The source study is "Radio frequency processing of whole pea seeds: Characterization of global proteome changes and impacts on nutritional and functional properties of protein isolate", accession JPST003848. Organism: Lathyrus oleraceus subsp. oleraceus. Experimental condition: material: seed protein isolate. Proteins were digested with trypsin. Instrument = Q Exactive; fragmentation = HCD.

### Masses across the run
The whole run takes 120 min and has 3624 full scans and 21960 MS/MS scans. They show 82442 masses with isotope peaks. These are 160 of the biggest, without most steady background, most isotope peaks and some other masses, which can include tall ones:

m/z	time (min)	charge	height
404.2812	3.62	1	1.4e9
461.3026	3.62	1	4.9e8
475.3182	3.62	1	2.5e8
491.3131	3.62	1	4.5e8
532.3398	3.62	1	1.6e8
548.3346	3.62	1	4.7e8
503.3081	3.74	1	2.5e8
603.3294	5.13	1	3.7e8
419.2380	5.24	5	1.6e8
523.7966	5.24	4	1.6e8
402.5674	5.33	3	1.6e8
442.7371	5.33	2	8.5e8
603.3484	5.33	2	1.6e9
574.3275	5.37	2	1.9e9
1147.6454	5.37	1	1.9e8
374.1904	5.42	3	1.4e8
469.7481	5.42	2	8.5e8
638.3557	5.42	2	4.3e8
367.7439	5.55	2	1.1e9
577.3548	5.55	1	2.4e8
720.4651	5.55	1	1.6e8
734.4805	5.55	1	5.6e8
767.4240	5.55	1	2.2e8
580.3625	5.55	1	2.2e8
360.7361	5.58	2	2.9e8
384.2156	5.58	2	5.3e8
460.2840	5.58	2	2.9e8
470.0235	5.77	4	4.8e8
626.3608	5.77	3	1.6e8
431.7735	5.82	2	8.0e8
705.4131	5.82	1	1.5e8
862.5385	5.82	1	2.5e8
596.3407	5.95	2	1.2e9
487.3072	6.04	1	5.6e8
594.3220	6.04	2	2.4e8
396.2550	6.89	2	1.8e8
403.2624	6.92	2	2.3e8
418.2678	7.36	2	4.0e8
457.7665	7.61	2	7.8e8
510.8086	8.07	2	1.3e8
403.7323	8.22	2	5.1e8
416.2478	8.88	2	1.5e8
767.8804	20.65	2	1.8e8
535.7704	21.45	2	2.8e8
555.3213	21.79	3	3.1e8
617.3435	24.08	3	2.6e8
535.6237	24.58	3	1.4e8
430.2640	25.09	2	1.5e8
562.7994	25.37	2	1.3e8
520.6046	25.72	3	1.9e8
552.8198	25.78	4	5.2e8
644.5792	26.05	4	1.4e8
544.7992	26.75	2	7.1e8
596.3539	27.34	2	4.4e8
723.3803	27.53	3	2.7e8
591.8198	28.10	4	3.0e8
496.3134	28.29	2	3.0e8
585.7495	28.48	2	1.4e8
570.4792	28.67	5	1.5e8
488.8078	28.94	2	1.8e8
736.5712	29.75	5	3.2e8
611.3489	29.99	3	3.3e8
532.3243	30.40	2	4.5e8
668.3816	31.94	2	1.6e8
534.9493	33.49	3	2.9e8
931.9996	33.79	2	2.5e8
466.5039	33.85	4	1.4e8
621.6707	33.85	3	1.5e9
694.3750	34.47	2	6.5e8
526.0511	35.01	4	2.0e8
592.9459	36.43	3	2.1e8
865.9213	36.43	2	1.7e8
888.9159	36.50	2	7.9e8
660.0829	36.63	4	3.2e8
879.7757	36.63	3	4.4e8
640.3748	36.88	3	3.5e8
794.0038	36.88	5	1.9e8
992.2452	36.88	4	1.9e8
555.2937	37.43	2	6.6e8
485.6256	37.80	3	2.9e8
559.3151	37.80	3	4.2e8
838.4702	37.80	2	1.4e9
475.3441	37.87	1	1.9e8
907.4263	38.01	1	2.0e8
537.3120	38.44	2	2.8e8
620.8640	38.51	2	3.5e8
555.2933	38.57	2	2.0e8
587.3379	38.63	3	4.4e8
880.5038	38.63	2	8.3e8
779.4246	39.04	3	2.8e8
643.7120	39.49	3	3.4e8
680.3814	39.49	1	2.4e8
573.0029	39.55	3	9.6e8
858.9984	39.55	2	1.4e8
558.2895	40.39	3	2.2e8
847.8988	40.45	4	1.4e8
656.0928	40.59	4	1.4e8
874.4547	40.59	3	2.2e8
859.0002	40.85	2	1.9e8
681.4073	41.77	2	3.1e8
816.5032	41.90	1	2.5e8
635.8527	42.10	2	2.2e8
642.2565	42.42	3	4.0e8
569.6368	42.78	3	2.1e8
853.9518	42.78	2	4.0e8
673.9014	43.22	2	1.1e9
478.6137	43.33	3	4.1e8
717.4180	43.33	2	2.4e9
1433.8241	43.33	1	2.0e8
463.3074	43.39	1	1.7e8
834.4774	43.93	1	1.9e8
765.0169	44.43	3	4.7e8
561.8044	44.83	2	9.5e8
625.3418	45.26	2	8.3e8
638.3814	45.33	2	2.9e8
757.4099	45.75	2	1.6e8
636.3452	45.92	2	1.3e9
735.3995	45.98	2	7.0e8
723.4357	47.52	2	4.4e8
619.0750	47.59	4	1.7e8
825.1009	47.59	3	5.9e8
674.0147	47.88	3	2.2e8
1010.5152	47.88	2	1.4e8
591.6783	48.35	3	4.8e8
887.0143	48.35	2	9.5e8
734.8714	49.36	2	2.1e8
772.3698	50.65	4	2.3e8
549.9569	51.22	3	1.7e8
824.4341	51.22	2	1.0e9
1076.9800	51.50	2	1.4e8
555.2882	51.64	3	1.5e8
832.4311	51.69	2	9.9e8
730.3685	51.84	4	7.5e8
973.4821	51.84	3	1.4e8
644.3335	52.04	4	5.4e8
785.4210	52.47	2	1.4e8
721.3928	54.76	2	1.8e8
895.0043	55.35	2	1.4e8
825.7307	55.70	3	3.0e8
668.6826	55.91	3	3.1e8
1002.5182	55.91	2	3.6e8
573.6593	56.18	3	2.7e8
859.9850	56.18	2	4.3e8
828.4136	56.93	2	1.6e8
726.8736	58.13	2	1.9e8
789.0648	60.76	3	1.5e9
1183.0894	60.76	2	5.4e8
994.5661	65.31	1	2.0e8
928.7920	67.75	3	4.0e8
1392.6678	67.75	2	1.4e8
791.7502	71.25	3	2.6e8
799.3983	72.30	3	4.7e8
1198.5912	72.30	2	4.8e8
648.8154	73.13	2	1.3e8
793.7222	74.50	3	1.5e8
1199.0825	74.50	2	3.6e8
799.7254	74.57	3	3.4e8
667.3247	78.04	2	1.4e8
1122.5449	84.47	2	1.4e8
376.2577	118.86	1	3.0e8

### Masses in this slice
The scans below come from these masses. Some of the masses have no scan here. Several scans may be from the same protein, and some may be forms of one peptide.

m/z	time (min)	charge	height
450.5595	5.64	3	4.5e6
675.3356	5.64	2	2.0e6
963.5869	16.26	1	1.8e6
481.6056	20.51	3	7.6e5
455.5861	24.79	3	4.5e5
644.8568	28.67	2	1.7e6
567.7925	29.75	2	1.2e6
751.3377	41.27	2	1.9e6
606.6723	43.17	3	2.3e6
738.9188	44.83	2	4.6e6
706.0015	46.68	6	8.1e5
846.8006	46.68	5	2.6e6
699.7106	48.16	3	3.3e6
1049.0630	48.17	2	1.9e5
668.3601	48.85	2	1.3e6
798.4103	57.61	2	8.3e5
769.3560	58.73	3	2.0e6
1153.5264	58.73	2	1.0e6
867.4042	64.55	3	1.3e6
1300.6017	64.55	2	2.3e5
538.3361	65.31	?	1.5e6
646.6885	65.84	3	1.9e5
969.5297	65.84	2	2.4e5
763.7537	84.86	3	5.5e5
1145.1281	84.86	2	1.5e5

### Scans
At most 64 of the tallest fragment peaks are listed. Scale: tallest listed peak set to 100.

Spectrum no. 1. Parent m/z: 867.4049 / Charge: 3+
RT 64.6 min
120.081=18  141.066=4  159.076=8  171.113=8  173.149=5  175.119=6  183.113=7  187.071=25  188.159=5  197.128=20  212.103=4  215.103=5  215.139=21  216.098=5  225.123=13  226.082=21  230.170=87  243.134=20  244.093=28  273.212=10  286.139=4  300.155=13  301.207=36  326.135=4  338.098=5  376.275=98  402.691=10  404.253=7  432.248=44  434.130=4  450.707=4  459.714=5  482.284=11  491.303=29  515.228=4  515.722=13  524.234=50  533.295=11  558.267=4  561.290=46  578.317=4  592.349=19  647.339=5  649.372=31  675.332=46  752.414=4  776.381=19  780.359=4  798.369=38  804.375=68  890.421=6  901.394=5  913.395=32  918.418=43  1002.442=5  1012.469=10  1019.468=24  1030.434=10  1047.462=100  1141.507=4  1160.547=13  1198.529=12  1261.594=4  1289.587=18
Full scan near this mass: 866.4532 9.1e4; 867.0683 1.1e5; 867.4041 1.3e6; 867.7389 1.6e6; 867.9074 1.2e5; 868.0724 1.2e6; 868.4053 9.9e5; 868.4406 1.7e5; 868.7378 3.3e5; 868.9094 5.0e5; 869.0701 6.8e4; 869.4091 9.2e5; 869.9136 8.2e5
Peptide matches:
* [+229.1629]-AMENENEIEIGEVDC[+45.9877]GTDK[+229.1629] (0.90)
Labelled peaks:
m/z 376.275: y1
m/z 491.303: y2
m/z 592.349: y3
m/z 649.372: y4
m/z 798.369: y5
m/z 913.395: y6
m/z 1012.469: y7
m/z 1141.507: y8
m/z 1198.529: y9
m/z 301.207: b1
m/z 432.248: b2
m/z 561.290: b3
m/z 675.332: b4
m/z 804.375: b5
m/z 918.418: b6
m/z 1047.462: b7
m/z 1160.547: b8
m/z 1289.587: b9
m/z 780.359: y5-H2O
m/z 901.394: b6-NH3
m/z 1030.434: b7-NH3
m/z 273.212: a1
m/z 404.253: a2
m/z 533.295: a3
m/z 647.339: a4
m/z 776.381: a5
m/z 890.421: a6
m/z 1019.468: a7
m/z 1261.594: a9
m/z 141.066: internal-GT-H2O
m/z 159.076: internal-GT
m/z 171.113: internal-IG
m/z 187.071: internal-GE
m/z 215.103: internal-VD
m/z 215.139: internal-EI-CO
m/z 216.098: internal-EN-CO
m/z 225.123: internal-EI-H2O
m/z 226.082: internal-EN-H2O
m/z 243.134: internal-EI
m/z 244.093: internal-EN
m/z 286.139: internal-GEV
m/z 300.155: internal-EIG
m/z 230.170: intact tag

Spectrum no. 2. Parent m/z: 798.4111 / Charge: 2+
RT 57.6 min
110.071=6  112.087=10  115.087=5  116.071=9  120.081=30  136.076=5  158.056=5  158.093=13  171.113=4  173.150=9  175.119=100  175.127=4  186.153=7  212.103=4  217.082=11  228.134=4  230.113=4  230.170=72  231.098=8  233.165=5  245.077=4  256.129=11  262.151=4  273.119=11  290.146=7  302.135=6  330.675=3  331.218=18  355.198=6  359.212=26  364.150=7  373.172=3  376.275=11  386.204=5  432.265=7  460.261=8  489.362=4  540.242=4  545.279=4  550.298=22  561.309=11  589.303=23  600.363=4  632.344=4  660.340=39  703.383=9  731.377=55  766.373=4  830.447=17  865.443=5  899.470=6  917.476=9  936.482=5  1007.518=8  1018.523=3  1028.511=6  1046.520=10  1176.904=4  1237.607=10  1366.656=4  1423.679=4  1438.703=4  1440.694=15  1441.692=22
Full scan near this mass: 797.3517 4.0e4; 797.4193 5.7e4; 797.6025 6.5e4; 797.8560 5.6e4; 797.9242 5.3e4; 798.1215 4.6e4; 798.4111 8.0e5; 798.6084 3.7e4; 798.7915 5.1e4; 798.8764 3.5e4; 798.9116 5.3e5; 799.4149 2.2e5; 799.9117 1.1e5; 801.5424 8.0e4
Peptide matches:
* (tmt)-ETEAAVSEFLDR (0.99)
Labelled peaks:
m/z 175.119: y1
m/z 290.146: y2
m/z 550.298: y4
m/z 766.373: y6
m/z 865.443: y7
m/z 936.482: y8
m/z 1007.518: y9
m/z 1237.607: y11
m/z 359.212: b1
m/z 460.261: b2
m/z 589.303: b3
m/z 660.340: b4
m/z 731.377: b5
m/z 830.447: b6
m/z 917.476: b7
m/z 1046.520: b8
m/z 158.093: y1-NH3
m/z 273.119: y2-NH3
m/z 386.204: y3-NH3
m/z 899.470: b7-H2O
m/z 1028.511: b8-H2O
m/z 331.218: a1
m/z 432.265: a2
m/z 561.309: a3
m/z 632.344: a4
m/z 703.383: a5
m/z 1018.523: a8
m/z 171.113: internal-AV
m/z 217.082: internal-SE
m/z 231.098: internal-TE
m/z 302.135: internal-TEA
m/z 364.150: internal-SEF
m/z 373.172: internal-TEAA
m/z 112.087: immonium R-NH3
m/z 120.081: immonium F
m/z 230.170: intact tag

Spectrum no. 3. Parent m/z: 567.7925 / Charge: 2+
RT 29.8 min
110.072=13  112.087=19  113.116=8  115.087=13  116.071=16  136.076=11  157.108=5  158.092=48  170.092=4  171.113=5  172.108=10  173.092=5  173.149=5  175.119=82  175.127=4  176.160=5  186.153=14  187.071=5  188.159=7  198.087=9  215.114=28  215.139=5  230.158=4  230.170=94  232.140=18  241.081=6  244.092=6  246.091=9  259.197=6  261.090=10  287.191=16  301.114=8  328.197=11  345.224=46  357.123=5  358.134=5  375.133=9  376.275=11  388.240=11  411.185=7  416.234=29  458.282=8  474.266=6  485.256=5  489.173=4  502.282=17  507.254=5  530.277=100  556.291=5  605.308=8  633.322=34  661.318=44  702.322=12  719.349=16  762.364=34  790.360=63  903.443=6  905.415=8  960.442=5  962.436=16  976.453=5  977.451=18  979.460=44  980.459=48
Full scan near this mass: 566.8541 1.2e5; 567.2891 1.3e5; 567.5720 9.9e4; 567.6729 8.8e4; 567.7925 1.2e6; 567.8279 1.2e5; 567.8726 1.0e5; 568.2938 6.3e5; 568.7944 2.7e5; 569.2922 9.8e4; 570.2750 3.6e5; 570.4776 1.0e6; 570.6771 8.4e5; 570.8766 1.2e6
Peptide matches:
* (tmt)-GENMELGR (0.99)
Labelled peaks:
m/z 175.119: y1
m/z 232.140: y2
m/z 345.224: y3
m/z 474.266: y4
m/z 605.308: y5
m/z 719.349: y6
m/z 287.191: b1
m/z 416.234: b2
m/z 530.277: b3
m/z 661.318: b4
m/z 790.360: b5
m/z 903.443: b6
m/z 157.108: y1-H2O
m/z 158.092: y1-NH3
m/z 215.114: y2-NH3
m/z 328.197: y3-NH3
m/z 702.322: y6-NH3
m/z 259.197: a1
m/z 388.240: a2
m/z 502.282: a3
m/z 633.322: a4
m/z 762.364: a5
m/z 171.113: internal-LG
m/z 244.092: internal-EN
m/z 246.091: internal-NM
m/z 261.090: internal-ME
m/z 357.123: internal-ENM-H2O
m/z 375.133: internal-ENM
m/z 112.087: immonium R-NH3
m/z 230.170: intact tag

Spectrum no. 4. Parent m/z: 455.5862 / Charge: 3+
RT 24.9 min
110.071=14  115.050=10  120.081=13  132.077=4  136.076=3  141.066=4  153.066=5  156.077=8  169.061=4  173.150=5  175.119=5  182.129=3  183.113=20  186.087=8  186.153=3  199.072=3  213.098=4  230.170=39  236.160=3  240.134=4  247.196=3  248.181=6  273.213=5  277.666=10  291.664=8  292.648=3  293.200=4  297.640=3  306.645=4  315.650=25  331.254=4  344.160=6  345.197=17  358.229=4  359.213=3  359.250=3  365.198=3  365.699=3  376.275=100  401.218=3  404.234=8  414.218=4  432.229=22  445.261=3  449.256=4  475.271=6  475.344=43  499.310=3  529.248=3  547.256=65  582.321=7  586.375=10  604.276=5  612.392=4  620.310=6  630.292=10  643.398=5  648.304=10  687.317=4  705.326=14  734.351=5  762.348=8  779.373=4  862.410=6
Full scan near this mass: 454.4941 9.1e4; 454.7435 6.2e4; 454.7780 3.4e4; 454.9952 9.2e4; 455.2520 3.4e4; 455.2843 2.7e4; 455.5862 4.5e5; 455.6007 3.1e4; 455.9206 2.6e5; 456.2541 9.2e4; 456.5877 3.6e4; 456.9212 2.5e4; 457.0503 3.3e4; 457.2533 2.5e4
Peptide matches:
* (tmt)-DSDTGGQVK(tmt) (0.99)
Labelled peaks:
m/z 376.275: y1
m/z 475.344: y2
m/z 345.197: b1
m/z 432.229: b2
m/z 547.256: b3
m/z 648.304: b4
m/z 705.326: b5
m/z 762.348: b6
m/z 359.250: y1-NH3
m/z 586.375: y3-NH3
m/z 643.398: y4-NH3
m/z 414.218: b2-H2O
m/z 529.248: b3-H2O
m/z 630.292: b4-H2O
m/z 687.317: b5-H2O
m/z 404.234: a2
m/z 620.310: a4
m/z 734.351: a6
m/z 115.050: internal-GG
m/z 186.087: internal-GQ
m/z 230.170: intact tag

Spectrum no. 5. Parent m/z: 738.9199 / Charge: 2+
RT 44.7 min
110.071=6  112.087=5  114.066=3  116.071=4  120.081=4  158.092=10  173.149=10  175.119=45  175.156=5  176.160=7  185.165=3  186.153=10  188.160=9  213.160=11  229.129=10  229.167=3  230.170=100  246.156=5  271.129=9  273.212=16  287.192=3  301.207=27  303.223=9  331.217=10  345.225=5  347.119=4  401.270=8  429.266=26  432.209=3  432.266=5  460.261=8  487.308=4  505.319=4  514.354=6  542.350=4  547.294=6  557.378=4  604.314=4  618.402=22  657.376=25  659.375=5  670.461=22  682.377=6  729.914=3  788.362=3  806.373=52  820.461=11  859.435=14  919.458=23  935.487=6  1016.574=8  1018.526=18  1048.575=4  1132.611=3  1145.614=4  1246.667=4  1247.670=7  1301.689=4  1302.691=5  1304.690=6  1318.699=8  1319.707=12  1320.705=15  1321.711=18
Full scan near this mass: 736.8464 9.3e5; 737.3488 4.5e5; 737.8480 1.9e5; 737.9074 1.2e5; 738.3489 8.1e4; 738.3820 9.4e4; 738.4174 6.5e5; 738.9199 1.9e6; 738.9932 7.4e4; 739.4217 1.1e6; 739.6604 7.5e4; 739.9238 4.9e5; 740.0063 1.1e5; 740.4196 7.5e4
Peptide matches:
* (tmt)-TESGSDIVIVAR at M+1 (0.90)
Labelled peaks:
m/z 175.119: y1
m/z 246.156: y2
m/z 345.225: y3
m/z 557.378: y5
m/z 670.461: y6
m/z 1016.574: y10
m/z 1145.614: y11
m/z 331.217: b1
m/z 460.261: b2
m/z 547.294: b3
m/z 604.314: b4
m/z 806.373: b6
m/z 919.458: b7
m/z 1018.526: b8
m/z 158.092: y1-NH3
m/z 229.129: y2-NH3
m/z 788.362: b6-H2O
m/z 303.223: a1
m/z 432.266: a2
m/z 347.119: internal-SGSD
m/z 112.087: immonium R-NH3
m/z 230.170: intact tag
Probably co-isolated: (tmt)-AQLDSDK(tmt)EL (2+, m/z 738.92): b2 429.266, b3 542.350, y3 618.402, b4 657.376, y5 820.461, b6 859.435, y6 935.487, y7 1048.575

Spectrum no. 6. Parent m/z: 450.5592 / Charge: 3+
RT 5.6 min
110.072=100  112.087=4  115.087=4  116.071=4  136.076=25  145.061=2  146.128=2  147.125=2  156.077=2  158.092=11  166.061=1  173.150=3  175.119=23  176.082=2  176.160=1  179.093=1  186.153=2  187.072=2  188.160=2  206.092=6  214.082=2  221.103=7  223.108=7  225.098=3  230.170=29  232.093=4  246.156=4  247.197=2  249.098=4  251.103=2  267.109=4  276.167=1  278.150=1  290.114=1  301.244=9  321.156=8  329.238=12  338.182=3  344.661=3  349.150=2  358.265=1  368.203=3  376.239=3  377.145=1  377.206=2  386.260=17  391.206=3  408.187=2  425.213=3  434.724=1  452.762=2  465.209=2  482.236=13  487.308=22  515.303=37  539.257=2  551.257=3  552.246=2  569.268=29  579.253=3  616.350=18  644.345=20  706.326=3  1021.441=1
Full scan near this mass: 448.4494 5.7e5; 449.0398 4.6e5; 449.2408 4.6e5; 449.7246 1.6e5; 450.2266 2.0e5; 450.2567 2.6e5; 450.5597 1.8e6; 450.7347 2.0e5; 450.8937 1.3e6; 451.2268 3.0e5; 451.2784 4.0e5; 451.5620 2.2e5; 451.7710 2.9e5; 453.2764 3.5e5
Peptide matches:
* (tmt)-VGEEHSGSYR (0.99)
Labelled peaks:
m/z 175.119: y1
m/z 338.182: y2
m/z 425.213: y3
m/z 482.236: y4
m/z 569.268: y5
m/z 706.326: y6
m/z 1021.441: y9
m/z 329.238: b1
m/z 386.260: b2
m/z 515.303: b3
m/z 644.345: b4
m/z 391.206: b5^2
m/z 434.724: b6^2
m/z 158.092: y1-NH3
m/z 321.156: y2-NH3
m/z 408.187: y3-NH3
m/z 465.209: y4-NH3
m/z 551.257: y5-H2O
m/z 552.246: y5-NH3
m/z 344.661: y6-H2O^2
m/z 301.244: a1
m/z 358.265: a2
m/z 487.308: a3
m/z 616.350: a4
m/z 145.061: internal-SG
m/z 187.072: internal-GE
m/z 214.082: internal-SGS-H2O
m/z 223.108: internal-SY-CO
m/z 225.098: internal-HS
m/z 232.093: internal-SGS
m/z 249.098: internal-EH-H2O
m/z 251.103: internal-SY
m/z 267.109: internal-EH
m/z 110.072: immonium H
m/z 112.087: immonium R-NH3
m/z 136.076: immonium Y
m/z 230.170: intact tag

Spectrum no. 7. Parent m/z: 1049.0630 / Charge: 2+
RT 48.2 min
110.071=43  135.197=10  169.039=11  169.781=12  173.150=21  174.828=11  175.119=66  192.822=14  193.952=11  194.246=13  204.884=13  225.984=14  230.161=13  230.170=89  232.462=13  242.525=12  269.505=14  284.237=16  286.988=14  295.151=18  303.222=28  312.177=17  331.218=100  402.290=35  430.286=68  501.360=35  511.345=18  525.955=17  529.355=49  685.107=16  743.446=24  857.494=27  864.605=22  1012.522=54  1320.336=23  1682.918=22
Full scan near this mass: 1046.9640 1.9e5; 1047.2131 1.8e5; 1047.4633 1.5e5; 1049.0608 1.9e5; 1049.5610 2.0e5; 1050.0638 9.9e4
Peptide matches:
* (tmt)-TVVVDNLDNSSEVAIHR (0.99)
Labelled peaks:
m/z 175.119: y1
m/z 312.177: y2
m/z 1012.522: y9
m/z 331.218: b1
m/z 430.286: b2
m/z 529.355: b3
m/z 743.446: b5
m/z 857.494: b6
m/z 295.151: y2-NH3
m/z 511.345: b3-H2O
m/z 303.222: a1
m/z 402.290: a2
m/z 501.360: a3
m/z 110.071: immonium H
m/z 230.170: intact tag

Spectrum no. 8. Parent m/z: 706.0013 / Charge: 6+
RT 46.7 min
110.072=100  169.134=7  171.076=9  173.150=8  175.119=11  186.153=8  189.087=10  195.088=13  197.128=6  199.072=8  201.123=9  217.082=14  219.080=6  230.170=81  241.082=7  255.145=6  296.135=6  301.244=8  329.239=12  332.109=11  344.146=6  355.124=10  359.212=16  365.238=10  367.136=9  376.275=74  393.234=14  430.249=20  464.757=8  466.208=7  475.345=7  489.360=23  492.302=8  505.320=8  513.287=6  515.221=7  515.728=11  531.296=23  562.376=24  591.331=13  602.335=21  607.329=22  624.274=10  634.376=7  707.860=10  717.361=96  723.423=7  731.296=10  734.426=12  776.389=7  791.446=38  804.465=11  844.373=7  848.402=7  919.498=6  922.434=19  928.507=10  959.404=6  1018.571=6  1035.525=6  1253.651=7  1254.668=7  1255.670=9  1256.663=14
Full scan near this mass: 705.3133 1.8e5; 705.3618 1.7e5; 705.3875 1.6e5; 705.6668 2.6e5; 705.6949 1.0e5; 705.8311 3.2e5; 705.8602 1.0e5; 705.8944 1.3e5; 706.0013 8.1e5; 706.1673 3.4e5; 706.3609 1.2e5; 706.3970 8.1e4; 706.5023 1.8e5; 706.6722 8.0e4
Peptide matches:
* (tmt)-EATADMSEDLSEGERGDPVSDVSAHGGDVSAHGGDSVK(tmt) at M+2 (0.90)
Labelled peaks:
m/z 376.275: y1
m/z 475.345: y2
m/z 562.376: y3
m/z 734.426: y5
m/z 791.446: y6
m/z 928.507: y7
m/z 464.757: y7^2
m/z 707.860: y13^2
m/z 776.389: y14^2
m/z 359.212: b1
m/z 430.249: b2
m/z 531.296: b3
m/z 602.335: b4
m/z 717.361: b5
m/z 848.402: b6
m/z 513.287: b3-H2O
m/z 169.134: internal-PV-CO
m/z 189.087: internal-SE-CO
m/z 195.088: internal-HG
m/z 197.128: internal-PV
m/z 199.072: internal-SE-H2O
m/z 201.123: internal-LS
m/z 217.082: internal-SE
m/z 219.080: internal-MS
m/z 296.135: internal-SAH
m/z 332.109: internal-SED
m/z 367.136: internal-HGGD
m/z 110.072: immonium H
m/z 230.170: intact tag

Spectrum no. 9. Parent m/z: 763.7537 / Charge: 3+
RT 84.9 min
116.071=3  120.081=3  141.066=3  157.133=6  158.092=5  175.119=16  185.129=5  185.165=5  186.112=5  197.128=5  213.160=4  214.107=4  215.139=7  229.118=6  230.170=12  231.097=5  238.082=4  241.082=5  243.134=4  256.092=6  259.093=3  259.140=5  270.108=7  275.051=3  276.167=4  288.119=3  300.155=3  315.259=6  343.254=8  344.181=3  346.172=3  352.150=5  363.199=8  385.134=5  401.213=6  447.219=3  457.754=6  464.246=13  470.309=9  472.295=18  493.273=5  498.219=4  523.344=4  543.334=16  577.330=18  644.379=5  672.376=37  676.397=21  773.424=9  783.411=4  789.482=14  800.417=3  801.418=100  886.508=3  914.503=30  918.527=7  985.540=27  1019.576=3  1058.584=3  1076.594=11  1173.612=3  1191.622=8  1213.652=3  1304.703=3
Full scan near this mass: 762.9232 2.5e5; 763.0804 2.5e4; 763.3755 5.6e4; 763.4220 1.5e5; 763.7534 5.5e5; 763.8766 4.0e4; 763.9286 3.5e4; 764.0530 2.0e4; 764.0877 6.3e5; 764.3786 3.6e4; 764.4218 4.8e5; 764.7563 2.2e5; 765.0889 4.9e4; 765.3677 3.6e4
Peptide matches:
* (tmt)-IEAEELALDGTEIVITSTR (0.99)
Labelled peaks:
m/z 175.119: y1
m/z 276.167: y2
m/z 363.199: y3
m/z 464.246: y4
m/z 577.330: y5
m/z 676.397: y6
m/z 789.482: y7
m/z 918.527: y8
m/z 1019.576: y9
m/z 1076.594: y10
m/z 1191.622: y11
m/z 1304.703: y12
m/z 343.254: b1
m/z 472.295: b2
m/z 543.334: b3
m/z 672.376: b4
m/z 801.418: b5
m/z 914.503: b6
m/z 985.540: b7
m/z 1213.652: b9
m/z 158.092: y1-NH3
m/z 259.140: y2-NH3
m/z 346.172: y3-NH3
m/z 447.219: y4-NH3
m/z 1058.584: y10-H2O
m/z 1173.612: y11-H2O
m/z 783.411: b5-H2O
m/z 315.259: a1
m/z 644.379: a4
m/z 773.424: a5
m/z 886.508: a6
m/z 157.133: internal-LA-CO
m/z 185.129: internal-LA
m/z 185.165: internal-IV-CO
m/z 197.128: internal-IT-H2O
m/z 213.160: internal-IV
m/z 215.139: internal-IT
m/z 229.118: internal-LD
m/z 231.097: internal-TE
m/z 241.082: internal-EE-H2O
m/z 243.134: internal-EL
m/z 259.093: internal-EE
m/z 270.108: internal-GTE-H2O
m/z 288.119: internal-GTE
m/z 300.155: internal-ALD
m/z 344.181: internal-TEI
m/z 230.170: intact tag

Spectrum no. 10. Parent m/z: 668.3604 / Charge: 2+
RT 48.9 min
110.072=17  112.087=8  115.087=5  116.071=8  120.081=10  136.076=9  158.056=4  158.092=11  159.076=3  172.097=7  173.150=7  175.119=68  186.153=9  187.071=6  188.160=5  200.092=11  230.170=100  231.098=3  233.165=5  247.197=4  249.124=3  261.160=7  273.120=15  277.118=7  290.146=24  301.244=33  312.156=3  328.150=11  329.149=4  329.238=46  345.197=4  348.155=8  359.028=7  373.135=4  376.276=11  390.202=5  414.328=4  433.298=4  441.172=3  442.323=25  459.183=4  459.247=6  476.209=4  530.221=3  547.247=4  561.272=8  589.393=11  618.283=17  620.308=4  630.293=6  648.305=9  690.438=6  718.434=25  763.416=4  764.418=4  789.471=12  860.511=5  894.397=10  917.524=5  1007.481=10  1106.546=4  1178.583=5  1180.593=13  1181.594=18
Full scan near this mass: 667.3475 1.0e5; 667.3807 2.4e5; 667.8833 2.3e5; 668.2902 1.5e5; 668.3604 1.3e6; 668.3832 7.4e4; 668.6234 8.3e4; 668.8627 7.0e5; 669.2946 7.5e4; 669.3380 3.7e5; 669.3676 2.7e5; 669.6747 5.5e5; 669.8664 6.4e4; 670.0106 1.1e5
Peptide matches:
* (tmt)-VIFEAAGEDR (0.99)
Labelled peaks:
m/z 175.119: y1
m/z 290.146: y2
m/z 476.209: y4
m/z 547.247: y5
m/z 618.283: y6
m/z 894.397: y8
m/z 1007.481: y9
m/z 329.238: b1
m/z 442.323: b2
m/z 589.393: b3
m/z 718.434: b4
m/z 789.471: b5
m/z 860.511: b6
m/z 917.524: b7
m/z 158.092: y1-NH3
m/z 273.120: y2-NH3
m/z 459.183: y4-NH3
m/z 530.221: y5-NH3
m/z 301.244: a1
m/z 414.328: a2
m/z 690.438: a4
m/z 159.076: internal-GE-CO
m/z 187.071: internal-GE
m/z 233.165: internal-IF-CO
m/z 249.124: internal-FE-CO
m/z 261.160: internal-IF
m/z 277.118: internal-FE
m/z 329.149: internal-EAAG
m/z 348.155: internal-FEA
m/z 373.135: internal-AGED
m/z 390.202: internal-IFE
m/z 112.087: immonium R-NH3
m/z 120.081: immonium F
m/z 230.170: intact tag

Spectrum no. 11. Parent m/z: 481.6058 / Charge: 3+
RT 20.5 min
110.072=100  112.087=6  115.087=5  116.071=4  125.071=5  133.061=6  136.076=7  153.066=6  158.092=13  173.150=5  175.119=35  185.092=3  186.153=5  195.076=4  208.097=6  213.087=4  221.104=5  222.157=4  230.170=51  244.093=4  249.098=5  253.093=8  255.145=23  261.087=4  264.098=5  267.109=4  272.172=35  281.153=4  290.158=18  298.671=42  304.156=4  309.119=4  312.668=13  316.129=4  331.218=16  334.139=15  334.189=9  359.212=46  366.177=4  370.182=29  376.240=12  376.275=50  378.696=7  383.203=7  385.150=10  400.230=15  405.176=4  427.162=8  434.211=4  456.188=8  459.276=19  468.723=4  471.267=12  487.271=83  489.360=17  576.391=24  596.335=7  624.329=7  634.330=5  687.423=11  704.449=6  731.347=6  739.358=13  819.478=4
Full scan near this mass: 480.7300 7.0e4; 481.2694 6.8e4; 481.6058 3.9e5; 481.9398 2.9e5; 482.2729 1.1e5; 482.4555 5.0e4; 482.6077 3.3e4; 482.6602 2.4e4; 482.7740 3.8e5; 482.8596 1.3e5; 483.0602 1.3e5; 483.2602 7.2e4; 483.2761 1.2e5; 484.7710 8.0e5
Peptide matches:
* (tmt)-EQHDQSLK(tmt) (0.99)
Labelled peaks:
m/z 376.275: y1
m/z 489.360: y2
m/z 576.391: y3
m/z 704.449: y4
m/z 819.478: y5
m/z 359.212: b1
m/z 487.271: b2
m/z 624.329: b3
m/z 312.668: b3^2
m/z 739.358: b4
m/z 370.182: b4^2
m/z 434.211: b5^2
m/z 687.423: y4-NH3
m/z 304.156: b3-NH3^2
m/z 468.723: b6-H2O^2
m/z 331.218: a1
m/z 459.276: a2
m/z 596.335: a3
m/z 244.093: internal-DQ
m/z 253.093: internal-HD
m/z 110.072: immonium H
m/z 230.170: intact tag

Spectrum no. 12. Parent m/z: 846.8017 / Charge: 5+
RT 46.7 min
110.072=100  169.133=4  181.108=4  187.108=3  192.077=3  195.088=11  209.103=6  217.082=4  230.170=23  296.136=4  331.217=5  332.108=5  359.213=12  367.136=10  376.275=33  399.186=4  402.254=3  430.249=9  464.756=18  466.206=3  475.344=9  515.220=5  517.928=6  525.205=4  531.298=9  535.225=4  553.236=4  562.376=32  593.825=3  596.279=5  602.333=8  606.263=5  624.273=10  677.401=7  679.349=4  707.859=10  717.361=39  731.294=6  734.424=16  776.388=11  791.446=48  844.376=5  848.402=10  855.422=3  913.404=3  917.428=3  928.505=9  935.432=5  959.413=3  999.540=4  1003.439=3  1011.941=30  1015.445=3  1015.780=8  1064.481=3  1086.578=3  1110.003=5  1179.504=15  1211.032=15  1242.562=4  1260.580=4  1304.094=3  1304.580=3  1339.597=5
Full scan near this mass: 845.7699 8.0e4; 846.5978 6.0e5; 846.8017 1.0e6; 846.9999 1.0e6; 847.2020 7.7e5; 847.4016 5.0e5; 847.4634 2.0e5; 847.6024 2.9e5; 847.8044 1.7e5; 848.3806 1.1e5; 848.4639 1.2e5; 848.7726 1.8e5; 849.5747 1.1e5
Peptide matches:
* (tmt)-EATADMSEDLSEGERGDPVSDVSAHGGDVSAHGGDSVK(tmt) at M+1 (0.99)
Labelled peaks:
m/z 376.275: y1
m/z 475.344: y2
m/z 562.376: y3
m/z 677.401: y4
m/z 734.424: y5
m/z 791.446: y6
m/z 928.505: y7
m/z 464.756: y7^2
m/z 999.540: y8
m/z 1086.578: y9
m/z 679.349: y12^2
m/z 707.859: y13^2
m/z 776.388: y14^2
m/z 517.928: y14^3
m/z 855.422: y16^2
m/z 359.213: b1
m/z 430.249: b2
m/z 531.298: b3
m/z 602.333: b4
m/z 717.361: b5
m/z 848.402: b6
m/z 935.432: b7
m/z 1064.481: b8
m/z 1179.504: b9
m/z 1011.941: b17^2
m/z 1110.003: b19^2
m/z 1211.032: b21^2
m/z 1339.597: b24^2
m/z 1015.445: b28^3
m/z 917.428: b7-H2O
m/z 331.217: a1
m/z 402.254: a2
m/z 181.108: internal-AH-CO
m/z 187.108: internal-VS
m/z 195.088: internal-HG
m/z 209.103: internal-AH
m/z 217.082: internal-SE
m/z 296.136: internal-SAH
m/z 332.108: internal-SED
m/z 367.136: internal-HGGD
m/z 399.186: internal-DPVS
m/z 110.072: immonium H
m/z 230.170: intact tag
m/z 1015.780: b28^3 iso1

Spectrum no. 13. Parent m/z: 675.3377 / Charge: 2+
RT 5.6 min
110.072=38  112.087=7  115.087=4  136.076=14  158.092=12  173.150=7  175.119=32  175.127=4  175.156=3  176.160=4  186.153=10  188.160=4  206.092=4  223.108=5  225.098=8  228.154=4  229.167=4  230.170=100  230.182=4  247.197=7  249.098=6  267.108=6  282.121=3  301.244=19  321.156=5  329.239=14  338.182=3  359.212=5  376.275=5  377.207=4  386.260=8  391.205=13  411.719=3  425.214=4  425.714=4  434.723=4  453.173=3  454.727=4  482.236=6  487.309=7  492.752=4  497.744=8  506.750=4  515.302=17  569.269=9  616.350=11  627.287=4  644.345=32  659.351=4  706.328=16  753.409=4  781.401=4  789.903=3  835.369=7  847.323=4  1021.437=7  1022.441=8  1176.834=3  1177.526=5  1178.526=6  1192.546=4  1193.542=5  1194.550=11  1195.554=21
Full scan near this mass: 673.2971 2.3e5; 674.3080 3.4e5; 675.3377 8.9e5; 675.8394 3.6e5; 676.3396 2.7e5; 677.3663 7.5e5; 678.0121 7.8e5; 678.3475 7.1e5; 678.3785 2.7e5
The same neutral mass as scan 6, in a different charge state and at about the same time. Shared peaks include scan 6's b6^2, y1, y2, y3, y4, y5, y6 and y9.
Peptide matches:
* (tmt)-VGEEHSGSYR (0.99)
Labelled peaks:
m/z 175.119: y1
m/z 338.182: y2
m/z 425.214: y3
m/z 482.236: y4
m/z 569.269: y5
m/z 706.328: y6
m/z 835.369: y7
m/z 1021.437: y9
m/z 329.239: b1
m/z 386.260: b2
m/z 515.302: b3
m/z 644.345: b4
m/z 781.401: b5
m/z 391.205: b5^2
m/z 434.723: b6^2
m/z 506.750: b8^2
m/z 158.092: y1-NH3
m/z 321.156: y2-NH3
m/z 425.714: b6-H2O^2
m/z 497.744: b8-H2O^2
m/z 301.244: a1
m/z 487.309: a3
m/z 616.350: a4
m/z 753.409: a5
m/z 225.098: internal-HS
m/z 249.098: internal-EH-H2O
m/z 267.108: internal-EH
m/z 282.121: internal-HSG
m/z 453.173: internal-GEEH
m/z 110.072: immonium H
m/z 112.087: immonium R-NH3
m/z 136.076: immonium Y
m/z 230.170: intact tag
m/z 1022.441: y9 iso1

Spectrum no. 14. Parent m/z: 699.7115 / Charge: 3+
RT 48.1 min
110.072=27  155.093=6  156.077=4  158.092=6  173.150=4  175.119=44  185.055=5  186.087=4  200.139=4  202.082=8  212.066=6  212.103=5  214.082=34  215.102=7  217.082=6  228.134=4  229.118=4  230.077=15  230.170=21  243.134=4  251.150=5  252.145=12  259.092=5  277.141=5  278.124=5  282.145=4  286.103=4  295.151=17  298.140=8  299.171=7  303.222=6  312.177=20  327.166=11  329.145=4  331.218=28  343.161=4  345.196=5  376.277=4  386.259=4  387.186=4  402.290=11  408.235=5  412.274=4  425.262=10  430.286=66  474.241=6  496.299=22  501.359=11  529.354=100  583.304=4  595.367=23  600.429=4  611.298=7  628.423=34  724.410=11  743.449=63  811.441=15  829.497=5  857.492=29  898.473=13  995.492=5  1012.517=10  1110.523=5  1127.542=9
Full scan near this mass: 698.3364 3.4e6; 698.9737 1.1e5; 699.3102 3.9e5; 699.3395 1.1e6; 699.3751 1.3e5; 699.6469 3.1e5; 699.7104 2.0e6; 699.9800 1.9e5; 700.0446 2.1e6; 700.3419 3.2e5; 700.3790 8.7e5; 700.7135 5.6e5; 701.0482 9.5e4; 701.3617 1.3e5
The same neutral mass as scan 7, in a different charge state and at about the same time. Shared peaks include that scan's b1, b2, b3, b5, b6, y1, y2 and y9.
Peptide matches:
* (tmt)-TVVVDNLDNSSEVAIHR (0.99)
Labelled peaks:
m/z 175.119: y1
m/z 312.177: y2
m/z 425.262: y3
m/z 496.299: y4
m/z 595.367: y5
m/z 724.410: y6
m/z 811.441: y7
m/z 898.473: y8
m/z 1012.517: y9
m/z 1127.542: y10
m/z 331.218: b1
m/z 430.286: b2
m/z 529.354: b3
m/z 628.423: b4
m/z 743.449: b5
m/z 857.492: b6
m/z 158.092: y1-NH3
m/z 295.151: y2-NH3
m/z 408.235: y3-NH3
m/z 995.492: y9-NH3
m/z 1110.523: y10-NH3
m/z 412.274: b2-H2O
m/z 303.222: a1
m/z 402.290: a2
m/z 501.359: a3
m/z 600.429: a4
m/z 829.497: a6
m/z 200.139: internal-NL-CO
m/z 202.082: internal-NS
m/z 215.102: internal-VD
m/z 217.082: internal-SE
m/z 228.134: internal-NL
m/z 229.118: internal-LD
m/z 230.077: internal-DN
m/z 251.150: internal-IH
m/z 329.145: internal-VDN
m/z 343.161: internal-DNL
m/z 387.186: internal-SEVA
m/z 110.072: immonium H
m/z 230.170: intact tag

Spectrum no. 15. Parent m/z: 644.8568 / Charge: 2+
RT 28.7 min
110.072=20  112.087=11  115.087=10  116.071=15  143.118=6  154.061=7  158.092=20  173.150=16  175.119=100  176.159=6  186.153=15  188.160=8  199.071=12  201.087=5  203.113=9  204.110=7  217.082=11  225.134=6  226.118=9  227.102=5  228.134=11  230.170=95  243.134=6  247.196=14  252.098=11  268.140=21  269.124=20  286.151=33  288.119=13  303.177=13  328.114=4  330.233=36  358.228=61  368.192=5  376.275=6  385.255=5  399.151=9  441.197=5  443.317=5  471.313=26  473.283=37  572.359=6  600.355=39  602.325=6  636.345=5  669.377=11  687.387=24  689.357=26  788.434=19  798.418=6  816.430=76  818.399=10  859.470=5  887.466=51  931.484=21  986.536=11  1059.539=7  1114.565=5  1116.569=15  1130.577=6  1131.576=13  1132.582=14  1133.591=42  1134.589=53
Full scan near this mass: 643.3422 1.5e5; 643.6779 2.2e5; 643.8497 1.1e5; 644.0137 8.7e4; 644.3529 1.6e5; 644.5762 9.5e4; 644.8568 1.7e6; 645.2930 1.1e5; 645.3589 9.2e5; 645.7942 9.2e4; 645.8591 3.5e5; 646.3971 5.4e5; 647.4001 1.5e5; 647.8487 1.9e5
Peptide matches:
* (tmt)-QLESEAVQR (0.99)
Labelled peaks:
m/z 175.119: y1
m/z 303.177: y2
m/z 473.283: y4
m/z 602.325: y5
m/z 689.357: y6
m/z 818.399: y7
m/z 931.484: y8
m/z 358.228: b1
m/z 471.313: b2
m/z 600.355: b3
m/z 687.387: b4
m/z 816.430: b5
m/z 887.466: b6
m/z 986.536: b7
m/z 158.092: y1-NH3
m/z 286.151: y2-NH3
m/z 669.377: b4-H2O
m/z 798.418: b5-H2O
m/z 330.233: a1
m/z 443.317: a2
m/z 572.359: a3
m/z 788.434: a5
m/z 859.470: a6
m/z 636.345: parent-NH3^2
m/z 199.071: internal-ES-H2O
m/z 201.087: internal-EA
m/z 217.082: internal-ES
m/z 228.134: internal-VQ
m/z 243.134: internal-LE
m/z 288.119: internal-SEA
m/z 112.087: immonium R-NH3
m/z 230.170: intact tag

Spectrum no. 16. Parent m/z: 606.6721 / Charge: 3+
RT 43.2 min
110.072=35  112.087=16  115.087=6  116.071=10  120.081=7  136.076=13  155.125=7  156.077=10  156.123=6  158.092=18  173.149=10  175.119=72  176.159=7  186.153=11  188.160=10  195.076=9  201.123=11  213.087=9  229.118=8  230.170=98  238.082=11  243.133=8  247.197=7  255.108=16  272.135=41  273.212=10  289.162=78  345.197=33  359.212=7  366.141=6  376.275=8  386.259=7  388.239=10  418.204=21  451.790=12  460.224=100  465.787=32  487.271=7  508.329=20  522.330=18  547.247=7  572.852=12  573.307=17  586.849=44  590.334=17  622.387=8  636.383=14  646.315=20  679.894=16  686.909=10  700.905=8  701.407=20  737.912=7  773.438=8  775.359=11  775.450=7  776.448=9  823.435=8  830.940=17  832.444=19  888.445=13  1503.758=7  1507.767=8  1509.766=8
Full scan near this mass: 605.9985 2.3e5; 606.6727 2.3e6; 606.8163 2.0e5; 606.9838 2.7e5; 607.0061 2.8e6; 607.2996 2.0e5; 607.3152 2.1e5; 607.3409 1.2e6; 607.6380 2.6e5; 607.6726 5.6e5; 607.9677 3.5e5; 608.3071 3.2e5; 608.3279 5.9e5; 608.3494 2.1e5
Peptide matches:
* (tmt)-DDIK(tmt)IEVEENR (0.99)
Labelled peaks:
m/z 175.119: y1
m/z 289.162: y2
m/z 418.204: y3
m/z 547.247: y4
m/z 646.315: y5
m/z 775.359: y6
m/z 888.445: y7
m/z 679.894: y9^2
m/z 345.197: b1
m/z 460.224: b2
m/z 573.307: b3
m/z 465.787: b4^2
m/z 522.330: b5^2
m/z 586.849: b6^2
m/z 636.383: b7^2
m/z 700.905: b8^2
m/z 158.092: y1-NH3
m/z 272.135: y2-NH3
m/z 201.123: internal-DI-CO
m/z 229.118: internal-DI
m/z 243.133: internal-IE
m/z 112.087: immonium R-NH3
m/z 230.170: intact tag

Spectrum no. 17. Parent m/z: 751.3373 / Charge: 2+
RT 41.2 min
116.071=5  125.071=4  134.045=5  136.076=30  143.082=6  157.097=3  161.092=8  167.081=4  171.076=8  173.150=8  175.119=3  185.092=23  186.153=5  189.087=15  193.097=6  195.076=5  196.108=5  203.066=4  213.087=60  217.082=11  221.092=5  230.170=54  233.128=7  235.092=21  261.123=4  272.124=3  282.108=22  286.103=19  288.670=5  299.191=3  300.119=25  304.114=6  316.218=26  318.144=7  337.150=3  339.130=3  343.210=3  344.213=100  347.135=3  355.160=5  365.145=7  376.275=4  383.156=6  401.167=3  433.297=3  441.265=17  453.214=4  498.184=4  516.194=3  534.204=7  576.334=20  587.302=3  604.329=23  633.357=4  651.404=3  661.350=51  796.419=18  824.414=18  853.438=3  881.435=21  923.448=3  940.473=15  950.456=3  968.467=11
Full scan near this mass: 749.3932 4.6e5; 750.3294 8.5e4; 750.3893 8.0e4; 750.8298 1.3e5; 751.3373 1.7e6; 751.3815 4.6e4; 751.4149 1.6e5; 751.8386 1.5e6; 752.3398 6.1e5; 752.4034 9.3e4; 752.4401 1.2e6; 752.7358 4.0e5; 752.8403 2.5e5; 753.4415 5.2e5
Peptide matches:
* (tmt)-NPYGYGSPDSTD (0.99)
Labelled peaks:
m/z 134.045: y1
m/z 235.092: y2
m/z 534.204: y5
m/z 344.213: b1
m/z 441.265: b2
m/z 604.329: b3
m/z 661.350: b4
m/z 824.414: b5
m/z 881.435: b6
m/z 968.467: b7
m/z 217.082: y2-H2O
m/z 304.114: y3-H2O
m/z 516.194: y5-H2O
m/z 587.302: b3-NH3
m/z 950.456: b7-H2O
m/z 316.218: a1
m/z 576.334: a3
m/z 633.357: a4
m/z 796.419: a5
m/z 853.438: a6
m/z 940.473: a7
m/z 157.097: internal-SP-CO
m/z 161.092: internal-ST-CO
m/z 167.081: internal-SP-H2O
m/z 171.076: internal-ST-H2O
m/z 185.092: internal-SP
m/z 189.087: internal-ST
m/z 193.097: internal-YG-CO
m/z 203.066: internal-DS
m/z 213.087: internal-PD
m/z 221.092: internal-YG
m/z 233.128: internal-PY-CO
m/z 261.123: internal-PY
m/z 282.108: internal-SPD-H2O
m/z 300.119: internal-SPD
m/z 318.144: internal-PYG
m/z 365.145: internal-GYGS
m/z 401.167: internal-PDST
m/z 136.076: immonium Y
m/z 230.170: intact tag

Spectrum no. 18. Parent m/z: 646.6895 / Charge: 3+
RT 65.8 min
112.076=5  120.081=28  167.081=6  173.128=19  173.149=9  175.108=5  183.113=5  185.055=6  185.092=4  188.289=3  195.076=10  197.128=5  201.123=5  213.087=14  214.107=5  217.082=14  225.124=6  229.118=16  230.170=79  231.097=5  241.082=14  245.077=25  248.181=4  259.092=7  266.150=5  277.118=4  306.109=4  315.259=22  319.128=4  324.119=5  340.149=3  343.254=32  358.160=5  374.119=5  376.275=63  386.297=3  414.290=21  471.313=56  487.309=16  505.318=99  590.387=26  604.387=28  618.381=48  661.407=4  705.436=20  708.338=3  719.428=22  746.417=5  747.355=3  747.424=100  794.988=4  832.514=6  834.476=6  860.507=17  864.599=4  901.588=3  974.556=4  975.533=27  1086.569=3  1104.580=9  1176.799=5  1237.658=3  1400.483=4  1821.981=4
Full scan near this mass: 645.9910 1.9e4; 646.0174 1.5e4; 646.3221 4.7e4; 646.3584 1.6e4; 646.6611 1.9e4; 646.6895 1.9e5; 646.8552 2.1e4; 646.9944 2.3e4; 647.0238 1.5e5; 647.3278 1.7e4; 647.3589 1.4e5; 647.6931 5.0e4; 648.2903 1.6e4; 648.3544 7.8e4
Peptide matches:
* (tmt)-IAGFELDEETVEK(tmt) (0.99)
Labelled peaks:
m/z 376.275: y1
m/z 505.318: y2
m/z 604.387: y3
m/z 705.436: y4
m/z 834.476: y5
m/z 343.254: b1
m/z 414.290: b2
m/z 471.313: b3
m/z 618.381: b4
m/z 747.424: b5
m/z 860.507: b6
m/z 975.533: b7
m/z 1104.580: b8
m/z 487.309: y2-H2O
m/z 1086.569: b8-H2O
m/z 315.259: a1
m/z 386.297: a2
m/z 590.387: a4
m/z 719.428: a5
m/z 832.514: a6
m/z 173.128: internal-TV-CO
m/z 183.113: internal-TV-H2O
m/z 201.123: internal-TV
m/z 213.087: internal-ET-H2O
m/z 217.082: internal-DE-CO
m/z 229.118: internal-LD
m/z 231.097: internal-ET
m/z 241.082: internal-EE-H2O
m/z 245.077: internal-DE
m/z 259.092: internal-EE
m/z 277.118: internal-FE
m/z 340.149: internal-ELD-H2O
m/z 358.160: internal-ELD
m/z 374.119: internal-DEE
m/z 120.081: immonium F
m/z 230.170: intact tag

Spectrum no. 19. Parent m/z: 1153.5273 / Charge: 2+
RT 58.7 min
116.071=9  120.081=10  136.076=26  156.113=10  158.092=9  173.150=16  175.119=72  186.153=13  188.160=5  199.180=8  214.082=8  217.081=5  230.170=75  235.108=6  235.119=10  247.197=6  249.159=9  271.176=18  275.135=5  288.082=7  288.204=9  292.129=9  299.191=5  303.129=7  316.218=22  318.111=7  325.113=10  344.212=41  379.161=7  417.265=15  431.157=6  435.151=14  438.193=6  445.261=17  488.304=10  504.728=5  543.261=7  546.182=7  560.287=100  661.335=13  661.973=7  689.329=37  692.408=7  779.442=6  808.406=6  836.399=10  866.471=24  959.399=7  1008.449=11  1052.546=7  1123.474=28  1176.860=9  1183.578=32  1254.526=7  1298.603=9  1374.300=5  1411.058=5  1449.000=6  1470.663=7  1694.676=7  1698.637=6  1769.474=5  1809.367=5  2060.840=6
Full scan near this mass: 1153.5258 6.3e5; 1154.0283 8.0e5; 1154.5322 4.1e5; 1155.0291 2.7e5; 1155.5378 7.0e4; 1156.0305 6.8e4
Peptide matches:
* (tmt)-NTDEFGDDMGESSGAYIIR (0.99)
Labelled peaks:
m/z 175.119: y1
m/z 288.204: y2
m/z 692.408: y6
m/z 779.442: y7
m/z 866.471: y8
m/z 1052.546: y10
m/z 1183.578: y11
m/z 1298.603: y12
m/z 1470.663: y14
m/z 344.212: b1
m/z 445.261: b2
m/z 560.287: b3
m/z 689.329: b4
m/z 836.399: b5
m/z 1008.449: b7
m/z 1123.474: b8
m/z 1254.526: b9
m/z 158.092: y1-NH3
m/z 271.176: y2-NH3
m/z 543.261: b3-NH3
m/z 316.218: a1
m/z 417.265: a2
m/z 661.335: a4
m/z 808.406: a5
m/z 217.081: internal-TD
m/z 235.108: internal-AY
m/z 288.082: internal-GDD
m/z 292.129: internal-GAY
m/z 303.129: internal-SSGA
m/z 318.111: internal-MGE
m/z 379.161: internal-SGAY
m/z 435.151: internal-FGDD
m/z 120.081: immonium F
m/z 136.076: immonium Y
m/z 230.170: intact tag

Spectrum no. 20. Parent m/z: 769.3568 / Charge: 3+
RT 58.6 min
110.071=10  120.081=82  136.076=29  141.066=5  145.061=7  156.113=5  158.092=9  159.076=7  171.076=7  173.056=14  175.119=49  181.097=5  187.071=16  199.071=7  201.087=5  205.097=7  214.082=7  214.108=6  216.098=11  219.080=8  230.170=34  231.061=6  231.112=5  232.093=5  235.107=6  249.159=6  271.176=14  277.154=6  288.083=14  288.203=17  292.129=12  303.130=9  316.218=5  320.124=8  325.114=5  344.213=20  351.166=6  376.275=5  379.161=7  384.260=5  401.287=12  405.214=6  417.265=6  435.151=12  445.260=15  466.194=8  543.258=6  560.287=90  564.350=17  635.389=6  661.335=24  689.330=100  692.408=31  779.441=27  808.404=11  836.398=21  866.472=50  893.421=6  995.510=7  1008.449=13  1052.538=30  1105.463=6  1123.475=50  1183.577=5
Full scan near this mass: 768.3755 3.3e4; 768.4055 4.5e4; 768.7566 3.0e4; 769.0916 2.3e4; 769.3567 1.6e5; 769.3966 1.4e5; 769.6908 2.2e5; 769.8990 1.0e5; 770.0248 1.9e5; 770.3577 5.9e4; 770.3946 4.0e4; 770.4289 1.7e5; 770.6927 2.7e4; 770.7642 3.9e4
The same neutral mass as scan 19, at another charge and at about the same time. Recurring here: that scan's b8, y1, y2, y6, y7, y8, y10 and y11.
Peptide matches:
* (tmt)-NTDEFGDDMGESSGAYIIR (0.99)
Labelled peaks:
m/z 175.119: y1
m/z 288.203: y2
m/z 401.287: y3
m/z 564.350: y4
m/z 635.389: y5
m/z 692.408: y6
m/z 779.441: y7
m/z 866.472: y8
m/z 995.510: y9
m/z 1052.538: y10
m/z 1183.577: y11
m/z 344.213: b1
m/z 445.260: b2
m/z 560.287: b3
m/z 689.330: b4
m/z 836.398: b5
m/z 893.421: b6
m/z 1008.449: b7
m/z 1123.475: b8
m/z 158.092: y1-NH3
m/z 271.176: y2-NH3
m/z 384.260: y3-NH3
m/z 543.258: b3-NH3
m/z 1105.463: b8-H2O
m/z 316.218: a1
m/z 417.265: a2
m/z 661.335: a4
m/z 808.404: a5
m/z 145.061: internal-SG
m/z 159.076: internal-GE-CO
m/z 173.056: internal-GD
m/z 187.071: internal-GE
m/z 205.097: internal-FG
m/z 214.082: internal-SSG-H2O
m/z 216.098: internal-SGA
m/z 231.061: internal-DD
m/z 232.093: internal-SSG
m/z 235.107: internal-AY
m/z 249.159: internal-YI-CO
m/z 277.154: internal-YI
m/z 288.083: internal-GDD
m/z 292.129: internal-GAY
m/z 303.130: internal-SSGA
m/z 320.124: internal-FGD
m/z 379.161: internal-SGAY
m/z 405.214: internal-GAYI
m/z 435.151: internal-FGDD
m/z 120.081: immonium F
m/z 136.076: immonium Y
m/z 230.170: intact tag

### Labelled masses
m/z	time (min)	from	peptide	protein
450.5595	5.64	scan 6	(tmt)-VGEEHSGSYR	DUF7733 domain-containing protein (A0A9D5AA18)
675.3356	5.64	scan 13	(tmt)-VGEEHSGSYR	DUF7733 domain-containing protein (A0A9D5AA18)
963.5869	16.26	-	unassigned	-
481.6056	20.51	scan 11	(tmt)-EQHDQSLK(tmt)	DUF7733 domain-containing protein (A0A9D5AA18)
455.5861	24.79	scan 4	(tmt)-DSDTGGQVK(tmt)	Sucrose-phosphate synthase (A0A9D4X7K4)
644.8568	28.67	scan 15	(tmt)-QLESEAVQR	Sucrose-phosphate synthase (A0A9D4X7K4)
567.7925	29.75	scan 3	(tmt)-GENMELGR	Sucrose-phosphate synthase (A0A9D4X7K4)
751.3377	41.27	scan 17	(tmt)-NPYGYGSPDSTD	UDP-glucose 4-epimerase (A0A9D5BDK5)
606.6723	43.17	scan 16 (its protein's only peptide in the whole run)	(tmt)-DDIK(tmt)IEVEENR	HSP22.7 (rests on one peptide)
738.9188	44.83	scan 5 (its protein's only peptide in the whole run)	(tmt)-TESGSDIVIVAR at M+1	Isocitrate lyase (A0A9D4Y472) (rests on one peptide)
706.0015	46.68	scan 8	(tmt)-EATADMSEDLSEGERGDPVSDVSAHGGDVSAHGGDSVK(tmt) at M+2	Sucrose-phosphate synthase (A0A9D4X7K4)
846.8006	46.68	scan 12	(tmt)-EATADMSEDLSEGERGDPVSDVSAHGGDVSAHGGDSVK(tmt) at M+1	Sucrose-phosphate synthase (A0A9D4X7K4)
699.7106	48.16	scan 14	(tmt)-TVVVDNLDNSSEVAIHR	UDP-glucose 4-epimerase (A0A9D5BDK5)
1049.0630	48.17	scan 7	(tmt)-TVVVDNLDNSSEVAIHR	UDP-glucose 4-epimerase (A0A9D5BDK5)
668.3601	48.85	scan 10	(tmt)-VIFEAAGEDR	Sucrose-phosphate synthase (A0A9D4X7K4)
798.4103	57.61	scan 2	(tmt)-ETEAAVSEFLDR	Protein ROOT HAIR DEFECTIVE 3 homolog (A0A9D5GZD3)
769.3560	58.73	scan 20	(tmt)-NTDEFGDDMGESSGAYIIR	Sucrose-phosphate synthase (A0A9D4X7K4)
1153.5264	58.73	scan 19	(tmt)-NTDEFGDDMGESSGAYIIR	Sucrose-phosphate synthase (A0A9D4X7K4)
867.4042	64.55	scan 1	[+229.1629]-AMENENEIEIGEVDC[+45.9877]GTDK[+229.1629]	Protein disulfide-isomerase 5-1 (A0A9D4X2U9)
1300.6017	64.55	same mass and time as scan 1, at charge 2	[+229.1629]-AMENENEIEIGEVDC[+45.9877]GTDK[+229.1629]	Protein disulfide-isomerase 5-1 (A0A9D4X2U9)
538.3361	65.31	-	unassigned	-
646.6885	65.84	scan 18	(tmt)-IAGFELDEETVEK(tmt)	Protein ROOT HAIR DEFECTIVE 3 homolog (A0A9D5GZD3)
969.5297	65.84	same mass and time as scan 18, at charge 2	(tmt)-IAGFELDEETVEK(tmt)	Protein ROOT HAIR DEFECTIVE 3 homolog (A0A9D5GZD3)
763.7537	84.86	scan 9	(tmt)-IEAEELALDGTEIVITSTR	Sucrose-phosphate synthase (A0A9D4X7K4)
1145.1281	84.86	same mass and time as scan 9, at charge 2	(tmt)-IEAEELALDGTEIVITSTR	Sucrose-phosphate synthase (A0A9D4X7K4)

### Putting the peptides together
- Scans 2 and 18: 2 peptides of Protein ROOT HAIR DEFECTIVE 3 homolog (KIW84_014648, A0A9D5GZD3). These scans cover residues 495-519 of its 832 residues.
- Scans 3, 4, 8, 9, 10, 12, 15, 19 and 20: 7 peptides of Sucrose-phosphate synthase (KIW84_041248, A0A9D4X7K4). These scans cover residues 90-98, 112-149, 186-202, 247-265, 375-393 and 803-812 of its 1065 residues.
- Scans 6, 11 and 13: 2 peptides of DUF7733 domain-containing protein (KIW84_065345, A0A9D5AA18). These scans cover residues 25-32 and 199-208 of its 251 residues.
- Scans 7, 14 and 17: 2 peptides of UDP-glucose 4-epimerase (KIW84_025439, A0A9D5BDK5). These scans cover residues 70-86 and 378-389 of its 389 residues.